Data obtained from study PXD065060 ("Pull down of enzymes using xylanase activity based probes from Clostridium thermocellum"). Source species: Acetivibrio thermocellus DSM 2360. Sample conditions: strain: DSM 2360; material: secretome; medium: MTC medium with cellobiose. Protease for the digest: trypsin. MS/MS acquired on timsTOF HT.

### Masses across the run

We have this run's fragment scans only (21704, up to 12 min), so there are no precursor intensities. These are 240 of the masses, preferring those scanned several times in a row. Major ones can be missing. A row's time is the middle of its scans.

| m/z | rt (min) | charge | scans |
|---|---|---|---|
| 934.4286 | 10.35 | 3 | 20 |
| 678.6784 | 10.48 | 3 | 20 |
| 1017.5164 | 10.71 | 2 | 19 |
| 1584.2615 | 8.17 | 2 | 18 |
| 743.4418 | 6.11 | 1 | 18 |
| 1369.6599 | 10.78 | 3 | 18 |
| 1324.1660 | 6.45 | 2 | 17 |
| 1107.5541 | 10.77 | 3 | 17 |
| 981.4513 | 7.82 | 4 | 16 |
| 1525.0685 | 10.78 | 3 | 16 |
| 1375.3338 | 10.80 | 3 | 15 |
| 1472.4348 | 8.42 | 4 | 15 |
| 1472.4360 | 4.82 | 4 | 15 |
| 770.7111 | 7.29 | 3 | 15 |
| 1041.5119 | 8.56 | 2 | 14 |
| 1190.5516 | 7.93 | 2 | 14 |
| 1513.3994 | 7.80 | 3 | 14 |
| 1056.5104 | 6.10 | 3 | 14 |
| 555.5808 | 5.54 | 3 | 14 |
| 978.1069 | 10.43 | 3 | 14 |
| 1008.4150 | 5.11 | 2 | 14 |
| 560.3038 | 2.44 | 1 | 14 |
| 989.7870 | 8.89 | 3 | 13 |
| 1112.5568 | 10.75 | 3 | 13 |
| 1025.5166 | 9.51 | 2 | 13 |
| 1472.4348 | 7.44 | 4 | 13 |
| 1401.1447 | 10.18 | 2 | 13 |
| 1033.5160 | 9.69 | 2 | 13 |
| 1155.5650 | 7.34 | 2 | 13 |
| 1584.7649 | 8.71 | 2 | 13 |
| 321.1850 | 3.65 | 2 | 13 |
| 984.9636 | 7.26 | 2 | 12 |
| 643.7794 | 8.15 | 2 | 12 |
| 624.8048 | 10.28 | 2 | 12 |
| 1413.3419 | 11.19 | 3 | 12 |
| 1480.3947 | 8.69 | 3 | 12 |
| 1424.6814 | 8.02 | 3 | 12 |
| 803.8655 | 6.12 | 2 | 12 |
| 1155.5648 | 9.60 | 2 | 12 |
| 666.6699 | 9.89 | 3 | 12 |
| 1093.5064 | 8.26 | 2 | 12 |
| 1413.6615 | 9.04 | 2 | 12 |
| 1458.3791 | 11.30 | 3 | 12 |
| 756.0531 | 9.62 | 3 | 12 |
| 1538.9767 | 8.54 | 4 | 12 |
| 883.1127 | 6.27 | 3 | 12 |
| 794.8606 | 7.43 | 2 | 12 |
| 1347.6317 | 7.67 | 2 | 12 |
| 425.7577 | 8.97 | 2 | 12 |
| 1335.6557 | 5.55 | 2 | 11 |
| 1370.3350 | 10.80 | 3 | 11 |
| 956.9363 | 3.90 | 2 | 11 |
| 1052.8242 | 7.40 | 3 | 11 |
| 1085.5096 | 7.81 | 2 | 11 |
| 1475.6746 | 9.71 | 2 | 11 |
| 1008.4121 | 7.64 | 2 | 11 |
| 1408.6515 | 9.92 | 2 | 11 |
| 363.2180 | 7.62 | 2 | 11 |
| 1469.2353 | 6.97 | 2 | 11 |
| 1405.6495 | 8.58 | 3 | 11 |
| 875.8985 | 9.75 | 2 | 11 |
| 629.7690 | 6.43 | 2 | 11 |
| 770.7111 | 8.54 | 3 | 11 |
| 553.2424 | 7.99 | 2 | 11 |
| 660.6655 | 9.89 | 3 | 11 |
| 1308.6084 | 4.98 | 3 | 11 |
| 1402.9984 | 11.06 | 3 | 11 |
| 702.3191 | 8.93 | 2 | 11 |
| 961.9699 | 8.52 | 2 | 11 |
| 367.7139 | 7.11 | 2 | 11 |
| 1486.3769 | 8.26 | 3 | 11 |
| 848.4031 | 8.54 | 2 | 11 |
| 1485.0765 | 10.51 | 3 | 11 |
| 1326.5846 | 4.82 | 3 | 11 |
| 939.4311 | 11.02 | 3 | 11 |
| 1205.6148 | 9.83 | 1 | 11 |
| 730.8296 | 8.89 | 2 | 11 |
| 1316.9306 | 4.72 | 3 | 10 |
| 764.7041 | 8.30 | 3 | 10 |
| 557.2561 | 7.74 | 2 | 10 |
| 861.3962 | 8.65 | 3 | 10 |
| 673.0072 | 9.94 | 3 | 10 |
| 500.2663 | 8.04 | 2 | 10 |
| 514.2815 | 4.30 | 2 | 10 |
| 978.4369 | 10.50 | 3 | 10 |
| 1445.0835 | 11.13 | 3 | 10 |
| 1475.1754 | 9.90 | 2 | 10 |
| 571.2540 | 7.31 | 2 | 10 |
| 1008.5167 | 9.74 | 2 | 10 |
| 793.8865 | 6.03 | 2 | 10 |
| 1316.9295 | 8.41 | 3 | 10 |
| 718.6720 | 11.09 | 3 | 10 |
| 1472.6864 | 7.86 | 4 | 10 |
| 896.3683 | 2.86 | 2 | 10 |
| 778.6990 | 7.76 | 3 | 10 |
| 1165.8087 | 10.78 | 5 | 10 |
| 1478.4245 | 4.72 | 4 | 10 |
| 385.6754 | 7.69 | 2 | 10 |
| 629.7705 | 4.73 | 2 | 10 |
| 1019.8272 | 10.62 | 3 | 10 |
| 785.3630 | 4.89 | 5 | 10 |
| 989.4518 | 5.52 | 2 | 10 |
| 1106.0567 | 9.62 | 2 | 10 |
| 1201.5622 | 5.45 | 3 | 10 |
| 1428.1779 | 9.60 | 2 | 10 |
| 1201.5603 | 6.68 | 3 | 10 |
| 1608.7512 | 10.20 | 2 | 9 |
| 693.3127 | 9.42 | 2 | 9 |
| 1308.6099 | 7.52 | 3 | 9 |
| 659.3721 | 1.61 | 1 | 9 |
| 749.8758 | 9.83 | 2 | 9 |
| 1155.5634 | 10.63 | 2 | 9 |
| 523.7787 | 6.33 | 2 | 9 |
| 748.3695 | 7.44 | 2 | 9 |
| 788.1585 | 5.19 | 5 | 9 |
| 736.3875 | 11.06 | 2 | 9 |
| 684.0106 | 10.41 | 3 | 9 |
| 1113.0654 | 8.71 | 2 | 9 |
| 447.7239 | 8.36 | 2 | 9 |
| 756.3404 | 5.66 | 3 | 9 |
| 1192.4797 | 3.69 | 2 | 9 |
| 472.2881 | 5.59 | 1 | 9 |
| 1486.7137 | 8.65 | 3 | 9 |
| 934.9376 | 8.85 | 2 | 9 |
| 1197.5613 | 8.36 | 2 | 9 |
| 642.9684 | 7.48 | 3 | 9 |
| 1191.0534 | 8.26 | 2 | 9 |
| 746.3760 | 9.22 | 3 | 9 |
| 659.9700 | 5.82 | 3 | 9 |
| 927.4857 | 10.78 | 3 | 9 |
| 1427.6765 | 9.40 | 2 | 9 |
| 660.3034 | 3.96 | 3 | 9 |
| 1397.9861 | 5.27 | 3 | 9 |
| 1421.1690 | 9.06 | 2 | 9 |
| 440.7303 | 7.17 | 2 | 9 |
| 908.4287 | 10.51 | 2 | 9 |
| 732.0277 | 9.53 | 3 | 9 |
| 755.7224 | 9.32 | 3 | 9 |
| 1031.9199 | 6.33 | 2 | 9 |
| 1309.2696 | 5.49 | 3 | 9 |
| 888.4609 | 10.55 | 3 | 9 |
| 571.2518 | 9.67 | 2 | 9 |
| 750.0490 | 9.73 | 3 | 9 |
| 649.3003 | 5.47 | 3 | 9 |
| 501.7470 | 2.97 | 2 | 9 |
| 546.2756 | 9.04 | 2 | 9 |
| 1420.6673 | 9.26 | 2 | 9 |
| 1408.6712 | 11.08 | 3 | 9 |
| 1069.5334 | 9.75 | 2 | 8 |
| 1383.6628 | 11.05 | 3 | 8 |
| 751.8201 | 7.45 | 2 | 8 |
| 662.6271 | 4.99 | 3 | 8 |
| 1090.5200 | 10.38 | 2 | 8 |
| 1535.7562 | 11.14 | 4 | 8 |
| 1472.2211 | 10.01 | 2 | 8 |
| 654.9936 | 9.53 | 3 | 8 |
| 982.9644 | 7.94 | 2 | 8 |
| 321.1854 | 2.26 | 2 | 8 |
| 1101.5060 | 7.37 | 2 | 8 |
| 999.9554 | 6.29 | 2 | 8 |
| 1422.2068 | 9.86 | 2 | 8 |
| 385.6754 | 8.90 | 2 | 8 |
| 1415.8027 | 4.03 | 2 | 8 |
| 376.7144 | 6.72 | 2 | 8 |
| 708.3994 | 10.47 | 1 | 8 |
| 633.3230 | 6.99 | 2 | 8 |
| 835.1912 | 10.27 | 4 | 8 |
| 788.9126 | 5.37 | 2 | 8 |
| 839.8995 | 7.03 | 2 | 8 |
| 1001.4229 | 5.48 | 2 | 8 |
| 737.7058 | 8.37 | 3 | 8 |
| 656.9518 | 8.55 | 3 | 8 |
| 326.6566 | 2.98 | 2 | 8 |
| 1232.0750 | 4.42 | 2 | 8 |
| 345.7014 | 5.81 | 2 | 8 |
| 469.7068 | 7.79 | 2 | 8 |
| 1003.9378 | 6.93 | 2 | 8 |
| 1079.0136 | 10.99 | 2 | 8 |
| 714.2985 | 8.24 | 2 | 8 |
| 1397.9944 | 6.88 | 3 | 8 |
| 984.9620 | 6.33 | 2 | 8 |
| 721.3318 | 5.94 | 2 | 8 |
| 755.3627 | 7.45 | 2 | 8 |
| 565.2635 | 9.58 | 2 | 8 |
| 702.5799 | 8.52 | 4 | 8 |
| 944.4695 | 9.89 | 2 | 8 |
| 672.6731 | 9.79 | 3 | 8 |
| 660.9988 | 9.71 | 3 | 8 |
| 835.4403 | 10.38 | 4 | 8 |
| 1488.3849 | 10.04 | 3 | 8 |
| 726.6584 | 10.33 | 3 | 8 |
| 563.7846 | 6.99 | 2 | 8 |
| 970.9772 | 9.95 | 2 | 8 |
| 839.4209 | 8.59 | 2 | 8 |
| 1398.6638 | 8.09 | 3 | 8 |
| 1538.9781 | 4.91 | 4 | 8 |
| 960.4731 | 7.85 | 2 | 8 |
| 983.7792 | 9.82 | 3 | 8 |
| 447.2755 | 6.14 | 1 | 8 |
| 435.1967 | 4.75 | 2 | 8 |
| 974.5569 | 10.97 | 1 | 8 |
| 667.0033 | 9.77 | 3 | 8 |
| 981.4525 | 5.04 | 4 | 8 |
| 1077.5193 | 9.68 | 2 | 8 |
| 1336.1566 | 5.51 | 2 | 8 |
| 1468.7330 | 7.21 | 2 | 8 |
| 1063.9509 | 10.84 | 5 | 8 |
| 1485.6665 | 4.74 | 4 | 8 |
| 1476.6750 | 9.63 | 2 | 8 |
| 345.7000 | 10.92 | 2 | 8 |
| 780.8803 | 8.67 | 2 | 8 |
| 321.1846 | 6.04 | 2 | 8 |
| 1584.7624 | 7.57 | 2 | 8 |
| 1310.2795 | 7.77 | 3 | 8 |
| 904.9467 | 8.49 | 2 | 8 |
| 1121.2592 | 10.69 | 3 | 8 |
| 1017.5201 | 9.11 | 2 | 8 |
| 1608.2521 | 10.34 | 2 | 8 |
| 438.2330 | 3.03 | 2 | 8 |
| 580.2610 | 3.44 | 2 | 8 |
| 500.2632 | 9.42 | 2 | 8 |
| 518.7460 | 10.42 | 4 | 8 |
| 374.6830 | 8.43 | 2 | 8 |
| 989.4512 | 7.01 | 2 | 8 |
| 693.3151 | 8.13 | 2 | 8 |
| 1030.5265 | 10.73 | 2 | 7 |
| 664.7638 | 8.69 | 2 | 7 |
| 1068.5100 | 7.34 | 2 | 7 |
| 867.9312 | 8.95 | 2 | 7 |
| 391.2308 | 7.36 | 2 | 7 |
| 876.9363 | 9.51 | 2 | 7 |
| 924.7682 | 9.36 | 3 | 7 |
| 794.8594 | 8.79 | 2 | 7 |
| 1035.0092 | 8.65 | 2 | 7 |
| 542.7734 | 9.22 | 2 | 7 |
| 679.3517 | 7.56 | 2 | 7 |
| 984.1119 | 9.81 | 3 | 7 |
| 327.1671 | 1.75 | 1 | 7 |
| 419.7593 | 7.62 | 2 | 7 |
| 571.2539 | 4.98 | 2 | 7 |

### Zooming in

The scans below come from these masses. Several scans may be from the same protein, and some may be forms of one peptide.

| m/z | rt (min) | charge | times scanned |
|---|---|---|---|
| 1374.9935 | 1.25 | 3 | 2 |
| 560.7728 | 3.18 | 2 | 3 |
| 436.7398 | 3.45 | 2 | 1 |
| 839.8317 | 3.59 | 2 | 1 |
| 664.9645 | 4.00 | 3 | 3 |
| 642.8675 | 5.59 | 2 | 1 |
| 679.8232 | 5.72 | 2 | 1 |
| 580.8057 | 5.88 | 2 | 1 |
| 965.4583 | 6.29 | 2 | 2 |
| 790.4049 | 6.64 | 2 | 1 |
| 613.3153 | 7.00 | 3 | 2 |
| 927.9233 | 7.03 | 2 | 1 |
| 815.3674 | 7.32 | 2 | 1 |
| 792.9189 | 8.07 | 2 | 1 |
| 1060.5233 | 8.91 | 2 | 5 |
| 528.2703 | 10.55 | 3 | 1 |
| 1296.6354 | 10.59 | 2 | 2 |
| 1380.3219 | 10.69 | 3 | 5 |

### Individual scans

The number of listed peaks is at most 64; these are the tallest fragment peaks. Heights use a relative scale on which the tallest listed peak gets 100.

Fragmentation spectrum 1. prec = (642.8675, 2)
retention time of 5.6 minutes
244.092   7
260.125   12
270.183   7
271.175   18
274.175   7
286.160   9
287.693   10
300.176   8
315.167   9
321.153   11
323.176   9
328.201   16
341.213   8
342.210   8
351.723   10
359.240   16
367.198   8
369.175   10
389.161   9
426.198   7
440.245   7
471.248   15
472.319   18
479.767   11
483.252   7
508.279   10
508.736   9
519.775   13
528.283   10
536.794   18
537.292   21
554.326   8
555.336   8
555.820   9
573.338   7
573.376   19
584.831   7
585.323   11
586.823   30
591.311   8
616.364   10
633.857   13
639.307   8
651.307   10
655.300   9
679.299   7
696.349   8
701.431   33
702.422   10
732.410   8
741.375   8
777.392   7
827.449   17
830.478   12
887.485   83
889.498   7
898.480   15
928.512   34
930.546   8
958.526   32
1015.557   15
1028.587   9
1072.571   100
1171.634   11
Peak annotations: y_11 = 1072.571; y_8 = 887.485; y_6 = 701.431; y_9 = 958.526; y_11++ iso1 = 537.292; y_5 = 573.376; y_11++ = 536.794; y_4 = 472.319; y_3 = 359.240; y_10 = 1015.557; y_9-NH3++ = 471.248; p-H2O++ = 633.857; y_7 = 830.478; y_9++ = 479.767; y_12 = 1171.634; y_11-NH3++ = 528.283; y_10++ = 508.279; y_3-NH3 = 342.210; b_3 = 270.183
Possible identities:
#1 LVGGAGEQTIIAR | firm, 99%

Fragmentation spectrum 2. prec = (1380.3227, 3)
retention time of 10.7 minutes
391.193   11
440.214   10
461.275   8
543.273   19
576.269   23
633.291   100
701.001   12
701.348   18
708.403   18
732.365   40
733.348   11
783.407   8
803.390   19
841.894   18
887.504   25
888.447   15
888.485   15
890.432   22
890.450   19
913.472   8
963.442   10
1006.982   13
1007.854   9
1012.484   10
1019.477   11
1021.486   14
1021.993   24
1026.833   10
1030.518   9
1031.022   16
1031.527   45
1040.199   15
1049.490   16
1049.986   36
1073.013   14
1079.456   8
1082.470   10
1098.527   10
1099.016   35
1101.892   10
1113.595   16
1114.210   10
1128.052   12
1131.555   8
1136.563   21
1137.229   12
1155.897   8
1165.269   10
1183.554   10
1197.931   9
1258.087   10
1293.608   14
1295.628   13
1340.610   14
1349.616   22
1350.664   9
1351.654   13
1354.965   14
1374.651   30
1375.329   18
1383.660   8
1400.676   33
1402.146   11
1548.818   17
Peak annotations: y_20++ iso1 = 1049.986; y_21++ = 1099.016; p-NH3+++ = 1374.651; b_19++ iso1 = 1021.993; b_17++ = 890.432; y_10++ = 543.273; b_16++ = 841.894; y_20++ = 1049.490; b_19++ = 1021.486; b_19-H2O++ = 1012.484; b_18-NH3++ = 963.442
Possible identities:
#1 KGSSGEGGLFDYVNDRPYVSSSFM(+15.99)SVAISRVFGTAM(+31.99)SGK | speculative, 25%
#2 another sequence or form | fair, 75%

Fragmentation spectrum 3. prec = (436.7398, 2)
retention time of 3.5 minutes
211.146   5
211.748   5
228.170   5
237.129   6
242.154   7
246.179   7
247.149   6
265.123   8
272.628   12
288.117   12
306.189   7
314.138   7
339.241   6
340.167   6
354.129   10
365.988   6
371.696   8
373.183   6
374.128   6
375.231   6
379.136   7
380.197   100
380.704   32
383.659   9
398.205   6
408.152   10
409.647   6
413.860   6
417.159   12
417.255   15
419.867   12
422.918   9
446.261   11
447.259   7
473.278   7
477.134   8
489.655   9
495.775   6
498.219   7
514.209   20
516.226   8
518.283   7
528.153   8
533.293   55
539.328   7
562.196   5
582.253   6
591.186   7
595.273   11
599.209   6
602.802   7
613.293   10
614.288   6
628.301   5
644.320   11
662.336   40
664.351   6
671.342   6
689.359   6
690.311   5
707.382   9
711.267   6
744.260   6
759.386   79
Peak annotations: y_7++ = 380.197; y_7 = 759.386; y_5 = 533.293; y_6 = 662.336; ESAE internal = 417.159; ESA internal = 288.117; y_6-H2O = 644.320; y_4 = 446.261; y_2 = 246.179; y_3 = 375.231; b_2 = 211.146; y_2-H2O = 228.170
Possible identities:
#1 LPESAEVK | firm, 99%

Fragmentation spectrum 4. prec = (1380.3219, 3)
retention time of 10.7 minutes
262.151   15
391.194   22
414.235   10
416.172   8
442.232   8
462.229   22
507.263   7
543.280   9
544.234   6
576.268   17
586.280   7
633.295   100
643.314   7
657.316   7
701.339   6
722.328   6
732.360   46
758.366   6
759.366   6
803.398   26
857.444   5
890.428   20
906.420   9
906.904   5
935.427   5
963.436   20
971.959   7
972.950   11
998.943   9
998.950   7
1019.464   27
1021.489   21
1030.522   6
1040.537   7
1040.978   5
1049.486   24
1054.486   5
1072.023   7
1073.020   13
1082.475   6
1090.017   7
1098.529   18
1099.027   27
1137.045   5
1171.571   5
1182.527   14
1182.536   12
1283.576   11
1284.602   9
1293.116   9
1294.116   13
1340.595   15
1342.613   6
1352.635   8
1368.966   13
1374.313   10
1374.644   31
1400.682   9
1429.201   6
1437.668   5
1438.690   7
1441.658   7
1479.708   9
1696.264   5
Peak annotations: b_19++ = 1021.489; b_17++ = 890.428; y_10++ = 543.280; b_18++ = 971.959; b_25++ = 1342.613; y_22-H2O++ = 1171.571
Possible identities:
#1 KGSSGEGGLFDYVNDRPYVSSSFM(+15.99)SVAISRVFGTAM(+31.99)SGK | speculative, 30%
#2 another sequence or form | fair, 70%

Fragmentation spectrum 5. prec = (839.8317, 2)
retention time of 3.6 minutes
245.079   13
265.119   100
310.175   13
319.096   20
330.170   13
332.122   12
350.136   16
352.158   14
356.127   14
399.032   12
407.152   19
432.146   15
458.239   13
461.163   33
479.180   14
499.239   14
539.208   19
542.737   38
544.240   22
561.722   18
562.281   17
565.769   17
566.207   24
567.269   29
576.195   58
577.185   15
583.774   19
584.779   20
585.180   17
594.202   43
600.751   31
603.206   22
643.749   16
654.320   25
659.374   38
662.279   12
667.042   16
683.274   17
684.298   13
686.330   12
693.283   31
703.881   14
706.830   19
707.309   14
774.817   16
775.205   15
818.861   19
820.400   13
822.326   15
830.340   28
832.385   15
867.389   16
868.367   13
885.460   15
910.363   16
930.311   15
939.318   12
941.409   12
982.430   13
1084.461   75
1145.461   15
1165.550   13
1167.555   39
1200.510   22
Peak annotations: a_2 = 265.119; y_9 = 1084.461; b_5-H2O = 576.195; b_5 = 594.202; y_9++ = 542.737; b_4-H2O = 461.163; y_12++ = 693.283; y_4 = 567.269; p-H2O++ = 830.340; y_5 = 654.320; b_3 = 350.136; y_13++ = 774.817; b_4 = 479.180; y_2 = 310.175; b_3-H2O = 332.122
Possible identities:
#1 EYGEDPGM(+15.99)ESEQYK with an M+1 precursor | fair, 80%
#2 EYGEDP(+15.99)GMESEQYK with an M+1 precursor | speculative, 20%

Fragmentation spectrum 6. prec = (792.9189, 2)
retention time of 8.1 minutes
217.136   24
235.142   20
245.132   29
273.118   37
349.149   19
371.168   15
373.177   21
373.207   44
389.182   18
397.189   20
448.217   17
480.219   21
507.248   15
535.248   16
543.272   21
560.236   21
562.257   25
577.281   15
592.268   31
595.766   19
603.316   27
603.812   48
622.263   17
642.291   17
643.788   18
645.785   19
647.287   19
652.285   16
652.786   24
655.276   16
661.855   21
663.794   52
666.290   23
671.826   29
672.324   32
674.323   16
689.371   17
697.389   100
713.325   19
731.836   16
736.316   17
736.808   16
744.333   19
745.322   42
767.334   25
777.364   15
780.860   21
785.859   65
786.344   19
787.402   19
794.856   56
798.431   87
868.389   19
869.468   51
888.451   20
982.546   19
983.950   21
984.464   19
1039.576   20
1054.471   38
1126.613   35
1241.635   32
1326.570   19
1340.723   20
Peak annotations: y_6 = 697.389; y_7 = 798.431; y_8 = 869.468; y_3 = 373.207; y_11 = 1126.613; y_12 = 1241.635; b_2 = 245.132; a_2 = 217.136; y_13-H2O++ = 661.855; y_13 = 1340.723; y_10 = 1039.576; b_9 = 888.451; y_9 = 982.546; b_8 = 787.402
Possible identities:
#1 LMVDSGLATPLNPEK | firm, 99%

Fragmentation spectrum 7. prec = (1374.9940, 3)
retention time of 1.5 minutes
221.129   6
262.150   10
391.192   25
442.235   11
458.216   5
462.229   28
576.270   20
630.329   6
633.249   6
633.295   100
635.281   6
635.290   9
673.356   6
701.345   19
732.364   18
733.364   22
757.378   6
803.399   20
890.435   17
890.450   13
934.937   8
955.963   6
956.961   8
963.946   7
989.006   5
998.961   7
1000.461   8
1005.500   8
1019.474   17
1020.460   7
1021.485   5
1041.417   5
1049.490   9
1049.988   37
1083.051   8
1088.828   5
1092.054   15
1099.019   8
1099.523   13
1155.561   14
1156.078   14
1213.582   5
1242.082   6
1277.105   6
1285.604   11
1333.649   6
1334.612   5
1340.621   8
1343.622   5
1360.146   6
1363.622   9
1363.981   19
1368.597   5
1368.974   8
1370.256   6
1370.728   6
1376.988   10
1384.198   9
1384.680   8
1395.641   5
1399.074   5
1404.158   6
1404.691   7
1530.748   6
Peak annotations: b_17++ = 890.435; y_11-NH3 = 1155.561; b_21-H2O++ = 1099.523; p-H2O+++ = 1368.974; y_26-H2O++ = 1404.691; b_19++ = 1021.485; b_25++ = 1334.612
Possible identities:
#1 KGSSGEGGLFDYVNDRPYVSSSFMSVAISRVFGTAM(+31.99)SGK | speculative, 20%
#2 KGSSGEGGLFDYVNDRPYVSSSFM(+31.99)SVAISRVFGTAMSGK | speculative, 10%
#3 another sequence or form | fair, 70%

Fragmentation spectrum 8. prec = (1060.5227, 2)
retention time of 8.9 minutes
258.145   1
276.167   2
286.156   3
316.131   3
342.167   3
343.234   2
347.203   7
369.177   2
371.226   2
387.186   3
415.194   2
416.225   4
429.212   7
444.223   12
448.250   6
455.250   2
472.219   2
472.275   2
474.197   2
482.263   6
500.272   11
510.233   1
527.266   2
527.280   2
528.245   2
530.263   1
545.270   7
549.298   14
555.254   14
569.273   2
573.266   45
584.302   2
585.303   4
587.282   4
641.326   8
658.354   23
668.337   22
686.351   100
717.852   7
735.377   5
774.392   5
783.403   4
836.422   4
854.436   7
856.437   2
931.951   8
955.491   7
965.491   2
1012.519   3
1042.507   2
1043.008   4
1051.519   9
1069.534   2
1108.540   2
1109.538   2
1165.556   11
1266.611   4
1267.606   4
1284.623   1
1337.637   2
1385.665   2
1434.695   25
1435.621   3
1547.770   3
Peak annotations: no assignments
Possible identities: no peptide assigned

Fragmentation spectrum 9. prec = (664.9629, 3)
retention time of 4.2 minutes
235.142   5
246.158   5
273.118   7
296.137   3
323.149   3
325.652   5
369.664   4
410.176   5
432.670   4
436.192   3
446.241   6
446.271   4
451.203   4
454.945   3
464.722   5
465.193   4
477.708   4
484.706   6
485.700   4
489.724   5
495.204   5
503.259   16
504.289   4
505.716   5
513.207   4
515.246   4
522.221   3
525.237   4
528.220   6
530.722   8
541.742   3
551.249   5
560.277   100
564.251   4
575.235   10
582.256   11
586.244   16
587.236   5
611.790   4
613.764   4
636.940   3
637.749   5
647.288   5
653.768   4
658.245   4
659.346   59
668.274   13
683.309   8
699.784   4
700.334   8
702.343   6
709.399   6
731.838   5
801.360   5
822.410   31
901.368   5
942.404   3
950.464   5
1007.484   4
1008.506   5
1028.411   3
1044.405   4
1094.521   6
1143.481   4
Peak annotations: y_5 = 659.346; y_6 = 822.410; b_5 = 658.245; y_10++ = 611.790
Possible identities:
#1 YTDYDLEP(+15.99)GTYSYYVK | speculative, 35%
#2 another sequence or form | fair, 65%

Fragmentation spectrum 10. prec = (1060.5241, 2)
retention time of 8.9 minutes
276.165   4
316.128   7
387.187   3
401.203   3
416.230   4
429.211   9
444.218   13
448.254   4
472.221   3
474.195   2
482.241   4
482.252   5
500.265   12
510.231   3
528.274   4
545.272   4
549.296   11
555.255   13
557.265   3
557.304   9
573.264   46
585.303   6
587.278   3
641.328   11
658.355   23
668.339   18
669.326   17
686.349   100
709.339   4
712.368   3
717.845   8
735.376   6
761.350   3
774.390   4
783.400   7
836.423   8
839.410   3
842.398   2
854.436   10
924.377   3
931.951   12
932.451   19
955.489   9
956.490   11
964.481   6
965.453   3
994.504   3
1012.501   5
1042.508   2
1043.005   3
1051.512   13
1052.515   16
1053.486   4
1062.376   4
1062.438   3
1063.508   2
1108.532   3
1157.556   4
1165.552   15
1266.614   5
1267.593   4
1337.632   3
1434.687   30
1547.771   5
Peak annotations: no assignments
Possible identities: unidentified

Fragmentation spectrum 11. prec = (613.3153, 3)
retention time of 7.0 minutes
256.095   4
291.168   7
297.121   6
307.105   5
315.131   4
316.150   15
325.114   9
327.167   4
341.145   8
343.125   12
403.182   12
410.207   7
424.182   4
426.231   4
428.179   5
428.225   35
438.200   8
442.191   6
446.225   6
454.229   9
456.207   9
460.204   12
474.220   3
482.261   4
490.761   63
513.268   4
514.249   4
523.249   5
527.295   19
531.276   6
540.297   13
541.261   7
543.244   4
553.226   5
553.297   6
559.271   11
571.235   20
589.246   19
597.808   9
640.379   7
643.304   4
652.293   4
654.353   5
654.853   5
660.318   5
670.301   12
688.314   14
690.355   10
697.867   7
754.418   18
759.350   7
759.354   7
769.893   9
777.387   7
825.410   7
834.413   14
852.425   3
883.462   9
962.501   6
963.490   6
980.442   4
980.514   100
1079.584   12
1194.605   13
Peak annotations: y_10 = 1194.605; y_14++ = 769.893; y_10++ = 597.808; b_5-H2O = 456.207; y_9++ = 541.261; a_5 = 446.225; y_11++ iso1 = 654.853; y_11++ = 654.353; b_5 = 474.220
Possible identities:
#1 IDASSGIISEYIPDTTR | good, 90%

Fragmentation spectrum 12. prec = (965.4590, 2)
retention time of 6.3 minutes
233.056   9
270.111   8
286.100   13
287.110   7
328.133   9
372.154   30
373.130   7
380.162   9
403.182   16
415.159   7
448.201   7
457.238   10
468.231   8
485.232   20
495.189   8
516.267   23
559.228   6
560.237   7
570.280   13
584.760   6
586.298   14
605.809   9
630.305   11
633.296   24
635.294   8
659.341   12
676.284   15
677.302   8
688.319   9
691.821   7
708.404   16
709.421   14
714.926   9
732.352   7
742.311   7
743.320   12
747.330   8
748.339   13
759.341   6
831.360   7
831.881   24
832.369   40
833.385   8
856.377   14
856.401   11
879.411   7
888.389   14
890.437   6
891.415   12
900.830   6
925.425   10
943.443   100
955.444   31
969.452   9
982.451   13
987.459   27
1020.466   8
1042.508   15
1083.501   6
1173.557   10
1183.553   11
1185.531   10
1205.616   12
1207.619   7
Peak annotations: y_9 = 943.443; b_9 = 987.459; b_5 = 516.267; b_4 = 403.182; y_6 = 676.284; y_10 = 1042.508; b_8 = 888.389; b_3-H2O = 286.100; b_6 = 630.305; y_9-H2O = 925.425; b_9-H2O = 969.452; y_7 = 747.330; NEE internal = 373.130; b_7 = 759.341
Possible identities:
#1 DTSVLNEEVPVADGNNEK | good, 90%

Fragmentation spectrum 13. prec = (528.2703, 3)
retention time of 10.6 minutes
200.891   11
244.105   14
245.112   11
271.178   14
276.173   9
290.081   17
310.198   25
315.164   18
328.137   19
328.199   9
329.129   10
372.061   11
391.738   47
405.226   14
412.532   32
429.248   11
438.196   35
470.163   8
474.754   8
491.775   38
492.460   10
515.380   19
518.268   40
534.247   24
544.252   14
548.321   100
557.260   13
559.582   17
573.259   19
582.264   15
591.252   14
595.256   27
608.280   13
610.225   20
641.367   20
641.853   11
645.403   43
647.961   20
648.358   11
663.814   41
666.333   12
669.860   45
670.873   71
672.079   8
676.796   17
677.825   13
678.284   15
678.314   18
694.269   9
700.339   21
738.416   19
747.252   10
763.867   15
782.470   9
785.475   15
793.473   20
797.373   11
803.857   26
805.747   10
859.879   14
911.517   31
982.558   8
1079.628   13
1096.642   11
Peak annotations: y_9++ = 548.321; y_6++ = 391.738; y_11++ = 669.860; y_5 = 645.403; y_8++ = 491.775; y_7 = 911.517; y_10++ = 641.367; y_2-NH3 = 271.178; y_6 = 782.470; y_8 = 982.558; b_4-H2O = 470.163
Possible identities:
#1 DEGWLAEHMLILR | firm, 99%

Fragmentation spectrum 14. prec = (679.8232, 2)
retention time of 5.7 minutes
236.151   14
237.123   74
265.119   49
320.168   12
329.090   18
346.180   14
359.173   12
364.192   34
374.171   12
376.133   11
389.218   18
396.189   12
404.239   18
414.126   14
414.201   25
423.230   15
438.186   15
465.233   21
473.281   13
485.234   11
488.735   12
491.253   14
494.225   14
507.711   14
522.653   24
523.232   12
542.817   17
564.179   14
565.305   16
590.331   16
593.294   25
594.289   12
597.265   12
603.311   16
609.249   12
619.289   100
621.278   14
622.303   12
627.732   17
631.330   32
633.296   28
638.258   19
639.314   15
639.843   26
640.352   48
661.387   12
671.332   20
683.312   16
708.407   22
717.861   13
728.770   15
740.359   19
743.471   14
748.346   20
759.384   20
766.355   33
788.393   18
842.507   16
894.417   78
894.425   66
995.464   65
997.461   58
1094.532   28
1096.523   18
Peak annotations: y_6 = 619.289; y_9 = 894.417; a_2 = 237.123; b_2 = 265.119; b_3 = 364.192; y_7 = 766.355; y_11 = 1094.532; b_6 = 593.294; b_4 = 465.233; y_7-H2O = 748.346; b_7 = 740.359; b_3-H2O = 346.180
Possible identities:
#1 TYVTGAFPSAC(+57.02)GK | firm, 99%

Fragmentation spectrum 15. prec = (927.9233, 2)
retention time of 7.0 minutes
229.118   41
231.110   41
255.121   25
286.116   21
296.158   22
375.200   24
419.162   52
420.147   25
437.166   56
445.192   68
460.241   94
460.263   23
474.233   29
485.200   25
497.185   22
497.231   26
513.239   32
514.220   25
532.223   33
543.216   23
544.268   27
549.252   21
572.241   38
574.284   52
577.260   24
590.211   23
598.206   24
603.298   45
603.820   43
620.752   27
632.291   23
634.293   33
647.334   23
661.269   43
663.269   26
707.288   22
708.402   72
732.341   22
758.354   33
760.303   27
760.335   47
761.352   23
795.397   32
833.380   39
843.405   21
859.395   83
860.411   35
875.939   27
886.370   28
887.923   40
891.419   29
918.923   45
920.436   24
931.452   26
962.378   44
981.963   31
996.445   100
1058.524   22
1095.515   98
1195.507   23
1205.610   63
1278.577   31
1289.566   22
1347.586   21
Peak annotations: y_8 = 996.445; y_9 = 1095.515; y_4 = 460.241; b_4 = 445.192; y_5 = 574.284; b_7 = 760.335; p-H2O++ = 918.923; b_6 = 661.269; b_2 = 229.118; y_7 = 833.380; b_5 = 532.223; b_5-H2O = 514.220; a_7 = 732.341
Possible identities:
#1 DLDTSEVVYC(+57.02)VNPESK | firm, 99%

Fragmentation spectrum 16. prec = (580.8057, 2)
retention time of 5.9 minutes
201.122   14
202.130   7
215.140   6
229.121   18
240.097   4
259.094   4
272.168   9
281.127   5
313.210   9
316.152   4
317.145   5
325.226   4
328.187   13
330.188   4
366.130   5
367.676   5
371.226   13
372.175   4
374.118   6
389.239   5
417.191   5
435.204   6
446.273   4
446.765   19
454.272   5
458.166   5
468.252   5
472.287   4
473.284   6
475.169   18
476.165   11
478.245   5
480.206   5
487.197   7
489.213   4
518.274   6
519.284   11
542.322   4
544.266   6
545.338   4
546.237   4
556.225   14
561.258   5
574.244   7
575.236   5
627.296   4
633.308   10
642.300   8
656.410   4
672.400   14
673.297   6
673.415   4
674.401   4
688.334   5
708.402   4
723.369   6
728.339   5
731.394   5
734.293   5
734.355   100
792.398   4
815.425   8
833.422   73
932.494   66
Peak annotations: y_6 = 734.355; y_7 = 833.422; y_8 = 932.494; TDEE internal = 475.169; b_2 = 229.121; a_2 = 201.122; b_3 = 328.187; y_3-H2O = 371.226; y_5 = 633.308; DEE internal = 374.118; y_3 = 389.239; EE internal = 259.094; EEI internal = 372.175; VTD internal = 316.152
Possible identities:
#1 DIVVTDEEIK | firm, 99%

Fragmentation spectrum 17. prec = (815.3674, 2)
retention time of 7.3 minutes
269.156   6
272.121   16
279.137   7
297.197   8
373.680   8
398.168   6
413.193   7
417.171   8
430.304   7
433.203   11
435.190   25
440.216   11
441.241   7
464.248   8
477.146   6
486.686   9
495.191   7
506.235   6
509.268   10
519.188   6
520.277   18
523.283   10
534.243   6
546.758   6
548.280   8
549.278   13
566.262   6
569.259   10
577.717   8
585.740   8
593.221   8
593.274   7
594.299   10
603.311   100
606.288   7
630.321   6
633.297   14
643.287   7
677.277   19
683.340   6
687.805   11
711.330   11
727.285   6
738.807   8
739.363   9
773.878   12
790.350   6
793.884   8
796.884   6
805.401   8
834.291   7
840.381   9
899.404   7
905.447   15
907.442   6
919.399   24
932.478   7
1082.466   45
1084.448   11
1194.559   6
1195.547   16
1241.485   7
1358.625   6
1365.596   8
Peak annotations: y_9 = 1082.466; b_4 = 435.190; y_8 = 919.399; y_6 = 677.277; a_5 = 520.277; y_10 = 1195.547; b_3 = 272.121; y_4 = 433.203; YIY internal = 440.216; b_6 = 711.330; YIYE internal = 569.259; b_7 = 840.381; b_5 = 548.280; b_4-H2O = 417.171; y_7 = 790.350; y_11 = 1358.625; a_6 = 683.340
Possible identities:
#1 DGVYIYEIDEN(+0.98)GNK | fair, 75%
#2 DGVYIYEIDENGN(+0.98)K | speculative, 20%

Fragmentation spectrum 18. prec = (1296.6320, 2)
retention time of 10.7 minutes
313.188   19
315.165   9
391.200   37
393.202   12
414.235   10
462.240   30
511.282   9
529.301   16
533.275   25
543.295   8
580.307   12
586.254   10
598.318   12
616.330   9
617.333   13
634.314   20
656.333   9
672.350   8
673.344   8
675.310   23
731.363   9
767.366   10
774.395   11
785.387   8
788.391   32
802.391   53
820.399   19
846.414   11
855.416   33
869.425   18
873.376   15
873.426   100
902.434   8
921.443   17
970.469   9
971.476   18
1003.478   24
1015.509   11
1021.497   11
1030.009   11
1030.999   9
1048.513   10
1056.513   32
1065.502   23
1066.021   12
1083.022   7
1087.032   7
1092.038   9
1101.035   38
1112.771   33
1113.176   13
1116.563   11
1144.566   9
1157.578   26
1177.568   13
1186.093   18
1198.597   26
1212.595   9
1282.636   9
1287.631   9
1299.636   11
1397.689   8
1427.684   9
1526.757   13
Peak annotations: b_7-NH3 = 820.399; y_7 = 846.414; b_13 = 1427.684
Possible identities:
#1 FLYGEQVDGTAFVIFGVQ(+0.98)DGDRR with an M+2 precursor | speculative, 30%
#2 FLYGEQVDGTAFVIFGVQDGDRR with an M+3 precursor | speculative, 25%
#3 another sequence or form | tentative, 45%

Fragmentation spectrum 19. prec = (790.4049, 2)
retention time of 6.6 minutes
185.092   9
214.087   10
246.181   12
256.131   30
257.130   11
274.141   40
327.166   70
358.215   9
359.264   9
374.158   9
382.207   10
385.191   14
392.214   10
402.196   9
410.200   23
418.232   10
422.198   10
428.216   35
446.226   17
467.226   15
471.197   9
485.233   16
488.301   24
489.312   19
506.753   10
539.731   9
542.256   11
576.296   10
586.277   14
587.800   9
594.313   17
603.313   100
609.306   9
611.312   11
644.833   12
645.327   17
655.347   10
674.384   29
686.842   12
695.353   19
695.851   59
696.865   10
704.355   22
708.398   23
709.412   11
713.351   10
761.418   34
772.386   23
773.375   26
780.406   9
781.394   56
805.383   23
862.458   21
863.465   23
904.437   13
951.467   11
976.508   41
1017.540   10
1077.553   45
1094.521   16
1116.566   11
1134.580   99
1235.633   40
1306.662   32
Peak annotations: y_10 = 1134.580; b_4-H2O = 327.166; y_13-NH3++ = 695.851; p-H2O++ = 781.394; y_9 = 1077.553; y_8 = 976.508; b_3 = 274.141; y_11 = 1235.633; b_5-H2O = 428.216; y_6 = 761.418; y_12 = 1306.662; b_3-H2O = 256.131; y_5 = 674.384; y_4 = 488.301; y_13++ = 704.355; y_7 = 862.458; y_13-H2O++ = 695.353; b_5 = 446.226; y_12-NH3++ = 645.327; b_6-H2O = 485.233; b_7-H2O = 586.277; y_2 = 246.181; y_12-H2O++ = 644.833; y_10-H2O = 1116.566; a_5 = 418.232; y_11-H2O++ = 609.306; y_3 = 359.264
Possible identities:
#1 TATATGTNTSWELVK | firm, 99%

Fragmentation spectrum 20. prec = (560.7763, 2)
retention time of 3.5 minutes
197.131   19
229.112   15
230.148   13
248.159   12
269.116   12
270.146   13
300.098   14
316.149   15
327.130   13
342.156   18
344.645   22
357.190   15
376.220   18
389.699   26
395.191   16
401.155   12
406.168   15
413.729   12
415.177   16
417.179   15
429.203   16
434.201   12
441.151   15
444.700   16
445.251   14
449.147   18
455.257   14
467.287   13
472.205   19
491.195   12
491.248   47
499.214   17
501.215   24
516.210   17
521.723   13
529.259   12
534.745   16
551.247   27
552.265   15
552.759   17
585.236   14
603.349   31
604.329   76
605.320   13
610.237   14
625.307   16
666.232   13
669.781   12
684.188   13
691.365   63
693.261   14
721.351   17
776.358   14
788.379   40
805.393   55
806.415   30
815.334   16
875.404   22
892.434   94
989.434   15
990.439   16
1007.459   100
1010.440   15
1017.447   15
Peak annotations: y_10 = 1007.459; y_9 = 892.434; y_6 = 604.329; y_7 = 691.365; y_8 = 805.393; y_5 = 491.248; y_8-NH3 = 788.379; y_9-NH3 = 875.404; y_4 = 376.220; b_5-H2O = 499.214; y_10-NH3 = 990.439; b_3 = 316.149; p-NH3++ = 552.265; y_10-H2O = 989.434; y_2-H2O = 230.148; y_2 = 248.159
Possible identities:
#1 IDSNSIDGATK | firm, 99%

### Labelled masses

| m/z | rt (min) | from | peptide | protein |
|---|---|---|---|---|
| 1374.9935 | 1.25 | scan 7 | KGSSGEGGLFDYVNDRPYVSSSFMSVAISRVFGTAM(+31.99)SGK (only a guess) | Small RNA 2'-O-methyltransferase (A3DJ37), if the peptide is right |
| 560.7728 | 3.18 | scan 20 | IDSNSIDGATK | Glycosyltransferase 36 (A3DJQ6) |
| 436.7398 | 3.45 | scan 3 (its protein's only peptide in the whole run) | LPESAEVK | Zinc-ribbon domain-containing protein (A3DIL2) (rests on one peptide) |
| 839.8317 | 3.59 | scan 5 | EYGEDPGM(+15.99)ESEQYK with an M+1 precursor (site uncertain) | PpiC-type peptidyl-prolyl cis-trans isomerase (A3DCW2) |
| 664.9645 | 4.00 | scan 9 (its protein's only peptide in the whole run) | YTDYDLEP(+15.99)GTYSYYVK (only a guess) | PKD domain containing protein (A3DET8), if the peptide is right (rests on one peptide) |
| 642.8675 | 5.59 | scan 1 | LVGGAGEQTIIAR | floA |
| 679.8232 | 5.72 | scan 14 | TYVTGAFPSAC(+57.02)GK | pckG |
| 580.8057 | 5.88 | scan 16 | DIVVTDEEIK | PpiC-type peptidyl-prolyl cis-trans isomerase (A3DCW2) |
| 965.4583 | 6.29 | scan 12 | DTSVLNEEVPVADGNNEK | Glycosyltransferase 36 (A3DJQ6) |
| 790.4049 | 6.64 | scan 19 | TATATGTNTSWELVK | Carbohydrate-binding CenC domain protein (A3DJ75) |
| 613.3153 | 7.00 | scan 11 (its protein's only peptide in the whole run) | IDASSGIISEYIPDTTR | Ricin B lectin (A3DD67) (rests on one peptide) |
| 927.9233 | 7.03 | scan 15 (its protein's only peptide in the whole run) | DLDTSEVVYC(+57.02)VNPESK | Uncharacterized protein (A3DFM0) (rests on one peptide) |
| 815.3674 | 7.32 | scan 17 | DGVYIYEIDEN(+0.98)GNK (site uncertain) | Lipoprotein (A3DGH0) |
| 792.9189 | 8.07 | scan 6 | LMVDSGLATPLNPEK | pckG |
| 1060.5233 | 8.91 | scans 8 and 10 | unknown | - |
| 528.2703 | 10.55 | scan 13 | DEGWLAEHMLILR | pckG |
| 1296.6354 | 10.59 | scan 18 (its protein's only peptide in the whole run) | FLYGEQVDGTAFVIFGVQ(+0.98)DGDRR with an M+2 precursor (only a guess) | C3 of Bos taurus, a contaminant, if the peptide is right (rests on one peptide) |
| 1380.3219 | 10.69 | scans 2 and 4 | KGSSGEGGLFDYVNDRPYVSSSFM(+15.99)SVAISRVFGTAM(+31.99)SGK (only a guess) | Small RNA 2'-O-methyltransferase (A3DJ37), if the peptide is right |

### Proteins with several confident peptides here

- Scans 5 and 16: 2 peptides of PpiC-type peptidyl-prolyl cis-trans isomerase (Cthe_0555, A3DCW2). These scans cover residues 205-214 and 307-320 of its 413 residues.
- Scans 6, 13 and 14: 3 peptides of Phosphoenolpyruvate carboxykinase [GTP] (pckG, A3DJE3). These scans cover residues 44-58, 237-249 and 258-270 of its 605 residues.
- Scans 12 and 20: 2 peptides of Glycosyltransferase 36 (Cthe_2989, A3DJQ6). These scans cover residues 573-590 and 628-638 of its 984 residues.